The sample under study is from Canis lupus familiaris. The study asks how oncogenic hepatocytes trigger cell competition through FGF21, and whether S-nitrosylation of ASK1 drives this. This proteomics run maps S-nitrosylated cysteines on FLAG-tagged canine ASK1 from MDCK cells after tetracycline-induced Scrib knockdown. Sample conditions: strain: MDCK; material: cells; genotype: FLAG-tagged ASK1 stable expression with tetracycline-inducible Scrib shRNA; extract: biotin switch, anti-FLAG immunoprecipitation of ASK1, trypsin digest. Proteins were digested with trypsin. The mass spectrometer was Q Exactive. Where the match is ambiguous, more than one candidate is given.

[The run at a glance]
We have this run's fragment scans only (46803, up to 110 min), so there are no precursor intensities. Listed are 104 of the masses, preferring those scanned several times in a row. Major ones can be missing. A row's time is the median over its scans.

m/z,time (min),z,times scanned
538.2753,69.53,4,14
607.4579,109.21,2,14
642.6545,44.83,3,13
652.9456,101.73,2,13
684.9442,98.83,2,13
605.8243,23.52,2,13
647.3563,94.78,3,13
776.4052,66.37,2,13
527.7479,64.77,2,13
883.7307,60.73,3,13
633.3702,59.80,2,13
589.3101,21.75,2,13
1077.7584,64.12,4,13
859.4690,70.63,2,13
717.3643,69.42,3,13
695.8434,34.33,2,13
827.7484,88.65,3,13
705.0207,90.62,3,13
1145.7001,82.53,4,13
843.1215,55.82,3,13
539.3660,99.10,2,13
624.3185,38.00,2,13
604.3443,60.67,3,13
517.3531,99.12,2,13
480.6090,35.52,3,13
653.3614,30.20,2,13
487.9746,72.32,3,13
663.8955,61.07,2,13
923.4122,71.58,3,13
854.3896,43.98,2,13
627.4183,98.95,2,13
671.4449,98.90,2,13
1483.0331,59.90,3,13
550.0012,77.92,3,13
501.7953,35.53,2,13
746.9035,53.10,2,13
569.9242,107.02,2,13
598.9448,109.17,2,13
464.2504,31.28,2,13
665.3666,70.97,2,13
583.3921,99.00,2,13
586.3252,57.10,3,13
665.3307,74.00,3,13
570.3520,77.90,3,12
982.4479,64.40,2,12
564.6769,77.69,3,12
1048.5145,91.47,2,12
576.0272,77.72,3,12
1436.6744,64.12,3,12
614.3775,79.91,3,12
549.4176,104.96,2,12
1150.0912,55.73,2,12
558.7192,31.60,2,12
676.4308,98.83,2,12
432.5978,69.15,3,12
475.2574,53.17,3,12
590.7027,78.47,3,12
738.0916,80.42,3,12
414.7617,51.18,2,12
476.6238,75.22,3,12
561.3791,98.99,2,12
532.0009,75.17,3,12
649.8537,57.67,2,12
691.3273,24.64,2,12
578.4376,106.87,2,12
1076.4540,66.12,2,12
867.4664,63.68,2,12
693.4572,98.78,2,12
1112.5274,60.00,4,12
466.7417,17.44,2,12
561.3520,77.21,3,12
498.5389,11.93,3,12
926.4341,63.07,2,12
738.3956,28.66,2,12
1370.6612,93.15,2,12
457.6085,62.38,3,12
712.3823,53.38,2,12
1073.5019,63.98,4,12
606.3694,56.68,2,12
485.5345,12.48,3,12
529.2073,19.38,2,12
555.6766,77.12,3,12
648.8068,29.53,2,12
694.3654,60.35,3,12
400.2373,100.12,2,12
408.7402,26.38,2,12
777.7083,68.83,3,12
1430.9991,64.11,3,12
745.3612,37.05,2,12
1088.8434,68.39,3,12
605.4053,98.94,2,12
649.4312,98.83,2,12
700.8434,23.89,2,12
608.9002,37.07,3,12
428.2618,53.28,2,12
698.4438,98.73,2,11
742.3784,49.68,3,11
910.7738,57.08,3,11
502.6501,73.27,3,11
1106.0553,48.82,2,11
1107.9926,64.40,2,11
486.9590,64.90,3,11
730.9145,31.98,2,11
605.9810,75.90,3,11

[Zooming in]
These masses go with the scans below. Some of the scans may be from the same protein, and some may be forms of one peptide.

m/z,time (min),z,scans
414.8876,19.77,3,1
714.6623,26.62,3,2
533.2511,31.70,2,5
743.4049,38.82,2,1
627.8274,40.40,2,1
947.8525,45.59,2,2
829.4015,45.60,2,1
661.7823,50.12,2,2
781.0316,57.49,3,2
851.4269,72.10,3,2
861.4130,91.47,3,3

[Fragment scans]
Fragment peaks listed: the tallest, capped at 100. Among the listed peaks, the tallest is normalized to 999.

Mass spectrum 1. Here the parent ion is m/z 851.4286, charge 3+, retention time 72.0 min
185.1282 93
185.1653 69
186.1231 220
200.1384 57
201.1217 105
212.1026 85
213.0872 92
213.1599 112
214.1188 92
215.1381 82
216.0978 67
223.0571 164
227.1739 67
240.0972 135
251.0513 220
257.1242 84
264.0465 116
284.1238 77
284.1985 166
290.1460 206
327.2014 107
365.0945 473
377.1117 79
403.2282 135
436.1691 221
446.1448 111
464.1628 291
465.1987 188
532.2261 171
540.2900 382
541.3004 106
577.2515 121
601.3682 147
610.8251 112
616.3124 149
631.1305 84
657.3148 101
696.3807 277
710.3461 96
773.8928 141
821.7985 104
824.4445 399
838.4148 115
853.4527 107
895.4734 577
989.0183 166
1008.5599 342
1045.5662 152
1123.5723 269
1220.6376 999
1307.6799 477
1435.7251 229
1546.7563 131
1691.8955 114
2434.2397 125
Assignment: TC[+45.9877]NVLVALEQQSPDIAQGVHLDR
Certainty: 0.90
Source protein: S-adenosylmethionine synthase (MAT2A, A0A8C0N4M9)
Peak assignments: 185.1282 (internal AL), 185.1653 (internal VL-CO), 186.1231 (internal NV-CO), 213.0872 (internal PD), 213.1599 (internal VL), 214.1188 (internal NV), 216.0978 (internal QS), 223.0571 (a2+), 251.0513 (b2+), 257.1242 (internal QQ), 264.0465 (internal C[+45.9877]N), 284.1985 (internal LVA), 290.1460 (y2+), 327.2014 (internal NVL), 365.0945 (b3+), 403.2282 (y3+), 436.1691 (a4+), 446.1448 (b4-H2O+), 464.1628 (b4+), 540.2900 (y4+), 577.2515 (b5+), 610.8251 (y11++), 696.3807 (y6+), 773.8928 (y14-NH3++), 824.4445 (y7+), 838.4148 (y15-NH3++), 895.4734 (y8+), 1008.5599 (y9+), 1123.5723 (y10+), 1220.6376 (y11+), 1307.6799 (y12+), 1435.7251 (y13+), 1546.7563 (y14-NH3+)

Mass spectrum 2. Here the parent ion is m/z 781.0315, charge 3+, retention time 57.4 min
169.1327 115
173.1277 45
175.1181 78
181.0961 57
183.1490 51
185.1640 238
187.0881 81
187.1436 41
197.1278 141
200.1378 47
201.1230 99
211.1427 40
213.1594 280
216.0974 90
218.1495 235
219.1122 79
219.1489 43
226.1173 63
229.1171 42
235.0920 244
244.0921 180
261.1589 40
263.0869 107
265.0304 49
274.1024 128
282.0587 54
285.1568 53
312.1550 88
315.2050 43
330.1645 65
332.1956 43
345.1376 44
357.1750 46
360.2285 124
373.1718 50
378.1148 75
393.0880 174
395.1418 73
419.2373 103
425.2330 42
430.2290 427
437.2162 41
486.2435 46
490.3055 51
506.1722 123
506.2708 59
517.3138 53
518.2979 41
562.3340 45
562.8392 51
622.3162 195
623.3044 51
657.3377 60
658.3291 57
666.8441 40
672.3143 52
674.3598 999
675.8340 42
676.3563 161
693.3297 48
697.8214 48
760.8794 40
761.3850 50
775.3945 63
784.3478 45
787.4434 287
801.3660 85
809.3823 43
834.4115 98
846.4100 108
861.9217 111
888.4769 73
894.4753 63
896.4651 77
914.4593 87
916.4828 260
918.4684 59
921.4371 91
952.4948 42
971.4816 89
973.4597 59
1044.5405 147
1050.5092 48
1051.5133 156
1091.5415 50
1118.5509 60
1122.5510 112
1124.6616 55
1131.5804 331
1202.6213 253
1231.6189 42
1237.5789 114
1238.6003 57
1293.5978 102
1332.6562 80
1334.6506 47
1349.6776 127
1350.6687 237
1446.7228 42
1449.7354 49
Assignment: IC[+45.9877]DQISDAVLDAHLQQDPDAK
Certainty: 0.90
Source protein: S-adenosylmethionine synthase (MAT2A, A0A8C0N4M9)
Peak assignments: 200.1378 (y2-H2O+), 201.1230 (y2-NH3+), 218.1495 (y2+), 235.0920 (a2+), 263.0869 (b2+), 274.1024 (internal SDA), 357.1750 (internal DQI), 373.1718 (internal SDAV), 378.1148 (b3+), 393.0880 (internal C[+45.9877]DQ), 430.2290 (y4+), 437.2162 (internal LDAH), 506.1722 (b4+), 675.8340 (y12++), 760.8794 (y14++), 761.3850 (y14++ isotope), 784.3478 (y7-NH3+), 801.3660 (y7+), 861.9217 (y16++), 914.4593 (y8+), 918.4684 (y17++), 1051.5133 (y9+), 1122.5510 (y10+), 1237.5789 (y11+), 1332.6562 (y12-H2O+), 1350.6687 (y12+), 1449.7354 (y13+)

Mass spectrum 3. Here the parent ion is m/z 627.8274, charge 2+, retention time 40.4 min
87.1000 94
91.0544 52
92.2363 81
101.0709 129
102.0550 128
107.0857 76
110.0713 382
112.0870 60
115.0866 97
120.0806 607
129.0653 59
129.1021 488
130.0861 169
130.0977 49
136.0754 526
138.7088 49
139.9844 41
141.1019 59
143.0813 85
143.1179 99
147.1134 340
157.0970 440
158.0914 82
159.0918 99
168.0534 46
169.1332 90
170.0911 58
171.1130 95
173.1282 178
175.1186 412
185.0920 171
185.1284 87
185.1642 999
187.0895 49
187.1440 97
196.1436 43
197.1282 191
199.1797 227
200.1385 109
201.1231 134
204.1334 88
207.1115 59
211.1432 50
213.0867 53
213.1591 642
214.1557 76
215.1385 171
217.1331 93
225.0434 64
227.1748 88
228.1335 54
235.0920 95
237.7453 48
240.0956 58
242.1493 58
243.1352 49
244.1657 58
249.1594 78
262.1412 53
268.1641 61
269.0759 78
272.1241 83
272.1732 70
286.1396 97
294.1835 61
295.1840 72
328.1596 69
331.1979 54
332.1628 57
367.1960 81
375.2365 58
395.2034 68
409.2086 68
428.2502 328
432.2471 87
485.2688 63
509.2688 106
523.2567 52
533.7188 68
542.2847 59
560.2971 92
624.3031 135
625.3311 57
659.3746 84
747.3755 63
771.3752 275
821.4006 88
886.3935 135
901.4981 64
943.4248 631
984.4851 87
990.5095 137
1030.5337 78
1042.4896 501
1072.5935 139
Assignment: VLVGDFTQGYR
Certainty: 0.99
Source protein: Zinc finger CCCH-type containing, antiviral 1 (A0A8C0MCJ0)
Peak assignments: 101.0709 (imm(Q)), 112.0870 (imm(R-NH3)), 120.0806 (imm(F)), 136.0754 (imm(Y)), 158.0914 (y1-NH3+), 175.1186 (y1+), 185.1642 (a2+), 213.1591 (b2+), 272.1241 (internal VGD), 395.2034 (y3+), 523.2567 (y4+), 624.3031 (y5+), 771.3752 (y6+), 886.3935 (y7+), 943.4248 (y8+), 1042.4896 (y9+)

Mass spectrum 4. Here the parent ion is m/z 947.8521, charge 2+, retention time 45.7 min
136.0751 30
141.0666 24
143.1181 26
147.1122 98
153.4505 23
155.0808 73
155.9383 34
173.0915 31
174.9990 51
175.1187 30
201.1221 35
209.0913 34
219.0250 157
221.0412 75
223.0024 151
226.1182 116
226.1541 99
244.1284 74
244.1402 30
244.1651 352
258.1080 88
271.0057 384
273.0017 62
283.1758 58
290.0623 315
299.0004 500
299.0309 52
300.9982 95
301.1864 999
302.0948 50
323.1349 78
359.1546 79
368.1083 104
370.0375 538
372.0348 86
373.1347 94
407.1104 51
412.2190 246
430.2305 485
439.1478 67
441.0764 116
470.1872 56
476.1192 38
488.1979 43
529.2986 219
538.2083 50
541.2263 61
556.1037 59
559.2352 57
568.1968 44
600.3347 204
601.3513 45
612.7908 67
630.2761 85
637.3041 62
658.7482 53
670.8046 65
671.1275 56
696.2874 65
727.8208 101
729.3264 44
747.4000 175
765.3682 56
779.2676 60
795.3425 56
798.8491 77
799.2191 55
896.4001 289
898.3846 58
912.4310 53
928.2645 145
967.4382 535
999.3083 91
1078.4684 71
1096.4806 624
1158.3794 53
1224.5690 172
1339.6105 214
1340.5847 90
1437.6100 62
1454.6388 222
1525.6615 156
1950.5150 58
Assignment: C[+45.9877]C[+45.9877]AADDKEAC[+45.9877]FAVEGPK
Certainty: 0.90
Source protein: Albumin (ALB, P02769, Bos taurus), a common contaminant
Peak assignments: 147.1122 (y1+), 155.0808 (internal GP), 221.0412 (internal C[+45.9877]A), 226.1541 (y2-H2O+), 244.1284 (internal DK), 244.1651 (y2+), 258.1080 (internal AAD), 271.0057 (a2+), 283.1758 (y3-H2O+), 299.0004 (b2+), 301.1864 (y3+), 359.1546 (internal DDK), 368.1083 (internal AC[+45.9877]F), 370.0375 (b3+), 373.1347 (internal AADD), 412.2190 (y4-H2O+), 430.2305 (y4+), 439.1478 (internal AC[+45.9877]FA), 441.0764 (b4+), 488.1979 (internal DDKE), 529.2986 (y5+), 556.1037 (b5+), 600.3347 (y6+), 612.7908 (y11++), 671.1275 (b6+), 727.8208 (y13++), 747.4000 (y7+), 798.8491 (y15++), 799.2191 (b7+), 896.4001 (y8+), 928.2645 (b8+), 967.4382 (y9+), 999.3083 (b9+), 1078.4684 (y10-H2O+), 1096.4806 (y10+), 1224.5690 (y11+), 1339.6105 (y12+), 1437.6100 (y13-NH3+), 1454.6388 (y13+), 1525.6615 (y14+)

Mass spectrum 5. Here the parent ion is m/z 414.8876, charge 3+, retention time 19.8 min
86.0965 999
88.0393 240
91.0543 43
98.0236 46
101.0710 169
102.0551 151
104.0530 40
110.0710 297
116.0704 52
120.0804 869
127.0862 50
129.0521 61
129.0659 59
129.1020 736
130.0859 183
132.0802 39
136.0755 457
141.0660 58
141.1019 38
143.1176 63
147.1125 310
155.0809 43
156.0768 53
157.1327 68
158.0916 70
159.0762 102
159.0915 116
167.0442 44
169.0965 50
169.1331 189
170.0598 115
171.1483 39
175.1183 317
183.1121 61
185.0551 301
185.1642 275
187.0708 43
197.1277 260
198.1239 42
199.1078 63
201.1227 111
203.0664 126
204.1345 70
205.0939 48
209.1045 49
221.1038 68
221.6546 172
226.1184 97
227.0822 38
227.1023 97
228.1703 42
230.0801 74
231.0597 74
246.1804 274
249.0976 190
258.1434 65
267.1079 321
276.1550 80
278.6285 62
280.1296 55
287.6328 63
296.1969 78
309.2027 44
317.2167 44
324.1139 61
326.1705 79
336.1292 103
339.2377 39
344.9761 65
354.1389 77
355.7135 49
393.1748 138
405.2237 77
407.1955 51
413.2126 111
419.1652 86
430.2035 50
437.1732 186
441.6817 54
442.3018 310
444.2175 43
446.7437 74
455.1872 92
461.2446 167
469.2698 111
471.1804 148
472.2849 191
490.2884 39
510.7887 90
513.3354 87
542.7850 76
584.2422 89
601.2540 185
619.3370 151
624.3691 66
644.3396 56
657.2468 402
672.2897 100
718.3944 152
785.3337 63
Assignment: EHSTFQAPVVK
Certainty: 0.99
Source protein: Translocating chain-associated membrane protein 1 (TRAM1, Q01685)
Peak assignments: 101.0710 (imm(Q)), 102.0551 (a1+), 110.0710 (imm(H)), 120.0804 (imm(F)), 129.1020 (y1-H2O+), 130.0859 (y1-NH3+), 147.1125 (y1+), 221.6546 (y4++), 228.1703 (y2-H2O+), 246.1804 (y2+), 249.0976 (b2-H2O+), 267.1079 (b2+), 296.1969 (internal PVV), 336.1292 (b3-H2O+), 354.1389 (b3+), 437.1732 (b4-H2O+), 442.3018 (y4+), 455.1872 (b4+), 513.3354 (y5+), 584.2422 (b5-H2O+), 624.3691 (y6-NH3+)

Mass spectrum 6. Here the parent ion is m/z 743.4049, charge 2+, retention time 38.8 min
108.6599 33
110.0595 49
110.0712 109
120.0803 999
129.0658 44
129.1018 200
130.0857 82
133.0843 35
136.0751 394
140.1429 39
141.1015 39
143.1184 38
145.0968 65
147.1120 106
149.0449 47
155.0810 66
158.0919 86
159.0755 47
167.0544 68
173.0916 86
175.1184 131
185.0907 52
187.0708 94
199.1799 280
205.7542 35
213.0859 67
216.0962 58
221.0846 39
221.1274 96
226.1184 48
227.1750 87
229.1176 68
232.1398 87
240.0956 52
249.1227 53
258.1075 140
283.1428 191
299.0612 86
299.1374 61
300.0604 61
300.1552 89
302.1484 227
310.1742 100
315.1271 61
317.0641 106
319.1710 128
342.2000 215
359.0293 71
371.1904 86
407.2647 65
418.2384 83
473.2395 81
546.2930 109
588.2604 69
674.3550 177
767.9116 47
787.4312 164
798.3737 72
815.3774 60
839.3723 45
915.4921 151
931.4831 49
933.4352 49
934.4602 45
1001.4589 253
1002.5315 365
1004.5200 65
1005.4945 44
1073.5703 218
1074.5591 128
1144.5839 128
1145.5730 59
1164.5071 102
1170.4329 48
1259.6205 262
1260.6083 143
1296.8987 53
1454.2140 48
Assignment: LLDAASQLQQVSGR
Certainty: 0.99
Source protein: Laminin subunit gamma-2 (LAMC2, A0A8C0M822)
Peak assignments: 158.0919 (y1-NH3+), 175.1184 (y1+), 199.1799 (a2+), 227.1750 (b2+), 232.1398 (y2+), 258.1075 (internal DAA), 300.1552 (internal LDA), 302.1484 (y3-NH3+), 319.1710 (y3+), 342.2000 (b3+), 371.1904 (internal LDAA), 418.2384 (y4+), 546.2930 (y5+), 674.3550 (y6+), 787.4312 (y7+), 915.4921 (y8+), 1002.5315 (y9+), 1073.5703 (y10+), 1259.6205 (y12+)

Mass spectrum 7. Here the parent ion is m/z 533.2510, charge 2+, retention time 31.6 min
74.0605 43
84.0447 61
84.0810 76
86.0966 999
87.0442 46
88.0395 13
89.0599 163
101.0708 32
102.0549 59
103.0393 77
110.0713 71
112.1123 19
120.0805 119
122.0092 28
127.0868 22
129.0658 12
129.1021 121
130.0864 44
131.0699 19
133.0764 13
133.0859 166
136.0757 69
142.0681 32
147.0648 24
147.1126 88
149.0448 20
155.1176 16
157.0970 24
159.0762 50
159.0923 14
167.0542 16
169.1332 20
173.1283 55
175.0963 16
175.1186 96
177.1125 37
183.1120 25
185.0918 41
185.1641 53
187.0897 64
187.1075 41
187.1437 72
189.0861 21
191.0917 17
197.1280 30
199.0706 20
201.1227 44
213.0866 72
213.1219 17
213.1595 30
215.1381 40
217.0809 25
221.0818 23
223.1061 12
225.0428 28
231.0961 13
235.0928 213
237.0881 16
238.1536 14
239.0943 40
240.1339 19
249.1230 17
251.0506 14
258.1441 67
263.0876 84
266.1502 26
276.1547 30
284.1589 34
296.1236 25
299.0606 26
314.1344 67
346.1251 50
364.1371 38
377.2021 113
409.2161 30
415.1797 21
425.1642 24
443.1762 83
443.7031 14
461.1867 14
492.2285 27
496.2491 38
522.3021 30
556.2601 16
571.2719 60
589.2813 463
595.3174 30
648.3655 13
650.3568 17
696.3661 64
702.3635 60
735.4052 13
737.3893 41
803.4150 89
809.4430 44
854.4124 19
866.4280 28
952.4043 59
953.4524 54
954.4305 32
Assignment: IC[+45.9877]TLPDTEK
Certainty: 0.90
Source protein: Albumin (ALB, P02769, Bos taurus), a common contaminant
Peak assignments: 74.0605 (imm(T)), 84.0447 (imm(E-H2O)), 84.0810 (imm(K-NH3)), 86.0966 (imm(L/I)), 88.0395 (imm(D)), 102.0549 (imm(E)), 129.1021 (y1-H2O+), 130.0864 (y1-NH3+), 147.1126 (y1+), 185.0918 (internal PD-CO), 187.1437 (internal TL-CO), 189.0861 (internal DT-CO), 197.1280 (internal TL-H2O), 199.0706 (internal DT-H2O), 213.0866 (internal PD), 215.1381 (internal TL), 217.0809 (internal DT), 231.0961 (internal TE), 235.0928 (a2+), 251.0506 (internal C[+45.9877]T), 258.1441 (y2-H2O+), 263.0876 (b2+), 276.1547 (y2+), 296.1236 (internal PDT-H2O), 314.1344 (internal PDT), 346.1251 (b3-H2O+), 364.1371 (b3+), 377.2021 (y3+), 443.1762 (internal PDTE), 461.1867 (internal C[+45.9877]TLP), 492.2285 (y4+), 556.2601 (b5-H2O+), 571.2719 (y5-H2O+), 589.2813 (y5+), 702.3635 (y6+), 803.4150 (y7+), 952.4043 (y8+)

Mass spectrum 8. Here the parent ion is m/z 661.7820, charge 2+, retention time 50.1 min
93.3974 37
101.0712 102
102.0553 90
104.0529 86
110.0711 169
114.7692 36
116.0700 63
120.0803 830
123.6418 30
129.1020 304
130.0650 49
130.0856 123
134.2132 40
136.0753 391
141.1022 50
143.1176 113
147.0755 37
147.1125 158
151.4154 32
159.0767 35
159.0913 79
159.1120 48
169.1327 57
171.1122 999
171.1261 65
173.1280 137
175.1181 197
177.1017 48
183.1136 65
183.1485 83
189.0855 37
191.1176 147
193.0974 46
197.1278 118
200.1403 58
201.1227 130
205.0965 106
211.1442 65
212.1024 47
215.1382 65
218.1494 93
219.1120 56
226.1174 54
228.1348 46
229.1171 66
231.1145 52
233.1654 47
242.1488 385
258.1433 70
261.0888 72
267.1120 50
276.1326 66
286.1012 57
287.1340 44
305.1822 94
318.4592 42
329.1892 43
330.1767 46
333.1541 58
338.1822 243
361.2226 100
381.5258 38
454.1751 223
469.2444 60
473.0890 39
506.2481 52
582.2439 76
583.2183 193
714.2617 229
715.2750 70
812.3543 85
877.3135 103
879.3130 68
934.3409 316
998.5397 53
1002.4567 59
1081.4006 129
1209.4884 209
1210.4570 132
Assignment: IGAFGYMEC[+45.9877]SAK
Certainty: 0.90
Source protein: Transforming protein RhoA (RHOA, P24406)
Peak assignments: 102.0553 (imm(E)), 104.0529 (imm(M)), 120.0803 (imm(F)), 129.1020 (y1-H2O+), 130.0856 (y1-NH3+), 136.0753 (imm(Y)), 143.1176 (a2+), 147.1125 (y1+), 159.0767 (internal SA), 171.1122 (b2+), 177.1017 (internal FG-CO), 191.1176 (internal AF-CO), 200.1403 (y2-H2O+), 201.1227 (y2-NH3+), 205.0965 (internal FG), 218.1494 (y2+), 219.1120 (internal AF), 242.1488 (b3+), 261.0888 (internal ME), 276.1326 (internal GAF), 305.1822 (y3+), 333.1541 (internal GAFG), 454.1751 (y4+), 583.2183 (y5+), 714.2617 (y6+), 877.3135 (y7+), 934.3409 (y8+), 1081.4006 (y9+), 1209.4884 (y11+)

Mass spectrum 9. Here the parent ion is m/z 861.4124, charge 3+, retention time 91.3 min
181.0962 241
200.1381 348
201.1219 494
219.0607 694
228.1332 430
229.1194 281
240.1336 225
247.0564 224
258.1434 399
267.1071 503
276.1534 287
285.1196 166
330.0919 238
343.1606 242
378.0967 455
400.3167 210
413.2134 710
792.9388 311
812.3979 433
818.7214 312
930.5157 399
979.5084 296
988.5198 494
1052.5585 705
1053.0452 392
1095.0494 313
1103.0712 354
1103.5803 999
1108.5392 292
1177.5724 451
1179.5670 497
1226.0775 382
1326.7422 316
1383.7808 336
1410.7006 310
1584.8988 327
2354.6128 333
Assignment: MPC[+45.9877]TEDYLSLILNRLC[+45.9877]VLHEK
Certainty: 0.90
Source protein: Albumin (ALB, P02769, Bos taurus), a common contaminant
Peak assignments: 258.1434 (y2-H2O+), 276.1534 (y2+), 378.0967 (b3+), 413.2134 (y3+), 930.5157 (y15++), 979.5084 (y16-NH3++), 1052.5585 (y17++), 1103.0712 (y18++), 1177.5724 (y19++)

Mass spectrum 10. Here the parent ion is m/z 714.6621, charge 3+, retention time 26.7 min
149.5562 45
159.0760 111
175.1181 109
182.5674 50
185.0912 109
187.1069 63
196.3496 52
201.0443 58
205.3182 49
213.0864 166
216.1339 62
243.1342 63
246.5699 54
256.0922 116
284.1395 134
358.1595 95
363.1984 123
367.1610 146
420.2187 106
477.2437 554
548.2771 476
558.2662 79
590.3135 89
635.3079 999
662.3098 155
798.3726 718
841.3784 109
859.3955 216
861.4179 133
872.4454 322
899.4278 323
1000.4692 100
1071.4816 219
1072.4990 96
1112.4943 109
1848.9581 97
Assignment: ASDSSKPWPDATTYSAGSASR
Certainty: 0.99
Source protein: Thyroid hormone receptor associated protein 3 (THRAP3, A0A8C0P4V2)
Peak assignments: 159.0760 (b2+), 175.1181 (y1+), 185.0912 (internal PD-CO), 213.0864 (internal PD), 216.1339 (internal SK), 256.0922 (b3-H2O+), 284.1395 (internal PW), 420.2187 (y4+), 477.2437 (y5+), 548.2771 (y6+), 635.3079 (y7+), 798.3726 (y8+), 841.3784 (b8-H2O+), 859.3955 (b8+), 899.4278 (y9+), 1000.4692 (y10+), 1071.4816 (b10+)
Likely co-fragmented peptide: IEDVTPIPSDSTR (2+, m/z 715.36): 243.1342 (b2+), 358.1595 (b3+), 363.1984 (y3+), 662.3098 (y6+), 872.4454 (y8+)

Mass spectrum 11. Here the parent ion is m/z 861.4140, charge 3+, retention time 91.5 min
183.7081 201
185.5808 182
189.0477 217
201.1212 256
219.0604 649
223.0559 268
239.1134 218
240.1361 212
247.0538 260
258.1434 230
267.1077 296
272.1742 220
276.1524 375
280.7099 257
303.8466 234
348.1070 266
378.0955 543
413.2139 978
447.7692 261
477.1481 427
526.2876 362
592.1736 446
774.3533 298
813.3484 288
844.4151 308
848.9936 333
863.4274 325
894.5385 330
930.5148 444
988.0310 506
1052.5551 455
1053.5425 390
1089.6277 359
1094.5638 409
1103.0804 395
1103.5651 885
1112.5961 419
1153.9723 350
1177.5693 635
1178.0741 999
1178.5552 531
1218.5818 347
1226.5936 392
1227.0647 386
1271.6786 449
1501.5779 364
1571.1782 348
Same precursor as scan 9 and at about the same time. Shared peaks include scan 9's b3+, y2+, y3+, y15++, y17++, y18++ and y19++.
Assignment: MPC[+45.9877]TEDYLSLILNRLC[+45.9877]VLHEK
Certainty: 0.90
Source protein: Albumin (ALB, P02769, Bos taurus), a common contaminant
Peak assignments: 258.1434 (y2-H2O+), 276.1524 (y2+), 348.1070 (internal PC[+45.9877]T), 378.0955 (b3+), 413.2139 (y3+), 477.1481 (internal PC[+45.9877]TE), 592.1736 (internal PC[+45.9877]TED), 774.3533 (y6+), 848.9936 (y14++), 930.5148 (y15++), 988.0310 (y16++), 1052.5551 (y17++), 1094.5638 (y18-NH3++), 1103.0804 (y18++), 1177.5693 (y19++), 1178.0741 (y19++ isotope), 1218.5818 (b20++)

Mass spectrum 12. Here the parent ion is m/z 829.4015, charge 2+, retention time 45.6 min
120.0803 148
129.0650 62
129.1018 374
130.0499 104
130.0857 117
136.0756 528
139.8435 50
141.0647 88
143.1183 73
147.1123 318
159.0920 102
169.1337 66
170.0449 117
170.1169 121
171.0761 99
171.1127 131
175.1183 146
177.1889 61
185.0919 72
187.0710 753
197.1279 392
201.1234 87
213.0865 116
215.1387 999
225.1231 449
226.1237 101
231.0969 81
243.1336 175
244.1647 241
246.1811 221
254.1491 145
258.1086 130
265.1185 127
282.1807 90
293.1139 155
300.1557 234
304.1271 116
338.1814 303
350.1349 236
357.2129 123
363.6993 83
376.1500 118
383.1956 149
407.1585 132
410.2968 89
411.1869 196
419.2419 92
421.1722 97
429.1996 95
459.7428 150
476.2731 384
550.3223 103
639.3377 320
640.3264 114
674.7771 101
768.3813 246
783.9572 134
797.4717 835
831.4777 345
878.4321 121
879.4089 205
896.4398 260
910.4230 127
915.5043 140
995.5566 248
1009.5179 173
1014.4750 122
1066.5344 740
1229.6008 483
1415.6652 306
Assignment: ELGEYGLQEYTEVK
Certainty: 0.99
Source protein: aldehyde dehydrogenase (NAD(+)) (ALDH1A1, A0A8C0RUB5)
Peak assignments: 129.1018 (y1-H2O+), 130.0857 (y1-NH3+), 136.0756 (imm(Y)), 143.1183 (internal LG-CO), 147.1123 (y1+), 171.1127 (internal LG), 187.0710 (internal GE), 213.0865 (internal TE-H2O), 215.1387 (a2+), 225.1231 (b2-H2O+), 226.1237 (b2-H2O+ isotope), 231.0969 (internal TE), 243.1336 (b2+), 246.1811 (y2+), 258.1086 (internal QE), 265.1185 (internal YT), 293.1139 (internal EY), 300.1557 (b3+), 350.1349 (internal GEY), 357.2129 (y3-H2O+), 407.1585 (internal GEYG), 411.1869 (b4-H2O+), 421.1722 (internal QEY), 429.1996 (b4+), 476.2731 (y4+), 639.3377 (y5+), 768.3813 (y6+), 878.4321 (y7-H2O+), 879.4089 (y7-NH3+), 896.4398 (y7+), 1009.5179 (y8+), 1066.5344 (y9+), 1229.6008 (y10+), 1415.6652 (y12+)

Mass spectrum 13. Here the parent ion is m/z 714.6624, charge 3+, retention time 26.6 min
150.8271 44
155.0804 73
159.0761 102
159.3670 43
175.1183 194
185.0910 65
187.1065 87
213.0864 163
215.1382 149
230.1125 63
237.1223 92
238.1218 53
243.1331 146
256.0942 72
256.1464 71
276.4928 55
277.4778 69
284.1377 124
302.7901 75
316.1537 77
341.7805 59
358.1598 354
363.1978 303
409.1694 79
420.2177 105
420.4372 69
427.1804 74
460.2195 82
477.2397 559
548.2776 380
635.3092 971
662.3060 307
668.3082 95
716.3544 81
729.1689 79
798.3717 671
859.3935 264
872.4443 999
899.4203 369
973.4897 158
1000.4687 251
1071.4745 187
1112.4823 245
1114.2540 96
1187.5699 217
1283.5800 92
Same precursor as scan 10 and at about the same time. Shared peaks include that scan's y1+, y4+, y5+, y6+, y7+, y8+, y9+ and y10+.
Assignment: ASDSSKPWPDATTYSAGSASR
Certainty: 0.99
Source protein: Thyroid hormone receptor associated protein 3 (THRAP3, A0A8C0P4V2)
Peak assignments: 159.0761 (b2+), 175.1183 (y1+), 185.0910 (internal PD-CO), 213.0864 (internal PD), 256.0942 (b3-H2O+), 256.1464 (internal PW-CO), 284.1377 (internal PW), 420.2177 (y4+), 477.2397 (y5+), 548.2776 (y6+), 635.3092 (y7+), 798.3717 (y8+), 859.3935 (b8+), 899.4203 (y9+), 1000.4687 (y10+), 1071.4745 (b10+), 1283.5800 (y13+)
Likely co-fragmented peptide: IEDVTPIPSDSTR (2+, m/z 715.36): 243.1331 (b2+), 358.1598 (b3+), 363.1978 (y3+), 662.3060 (y6+), 872.4443 (y8+), 973.4897 (y9+)

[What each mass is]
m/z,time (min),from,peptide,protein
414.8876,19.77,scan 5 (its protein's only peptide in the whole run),EHSTFQAPVVK,TRAM1 (rests on one peptide)
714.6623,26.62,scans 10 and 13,ASDSSKPWPDATTYSAGSASR,THRAP3
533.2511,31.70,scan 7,IC[+45.9877]TLPDTEK,"ALB of Bos taurus, a contaminant"
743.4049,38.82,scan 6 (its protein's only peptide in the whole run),LLDAASQLQQVSGR,LAMC2 (rests on one peptide)
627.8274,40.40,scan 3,VLVGDFTQGYR,"Zinc finger CCCH-type containing, antiviral 1 (A0A8C0MCJ0)"
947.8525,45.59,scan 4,C[+45.9877]C[+45.9877]AADDKEAC[+45.9877]FAVEGPK,"ALB of Bos taurus, a contaminant"
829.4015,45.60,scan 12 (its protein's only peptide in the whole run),ELGEYGLQEYTEVK,ALDH1A1 (rests on one peptide)
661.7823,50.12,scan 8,IGAFGYMEC[+45.9877]SAK,RHOA
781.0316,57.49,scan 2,IC[+45.9877]DQISDAVLDAHLQQDPDAK,MAT2A
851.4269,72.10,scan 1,TC[+45.9877]NVLVALEQQSPDIAQGVHLDR,MAT2A
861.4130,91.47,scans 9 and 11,MPC[+45.9877]TEDYLSLILNRLC[+45.9877]VLHEK,"ALB of Bos taurus, a contaminant"

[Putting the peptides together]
- Scans 1 and 2: 2 peptides of S-adenosylmethionine synthase (MAT2A, A0A8C0N4M9). These scans cover residues 33-53 and 103-125 of its 395 residues.
- Scans 4, 7, 9 and 11: 3 peptides of Albumin (ALB, P02769, Bos taurus), a common contaminant. These scans cover residues 469-489, 536-544 and 581-597 of its 607 residues.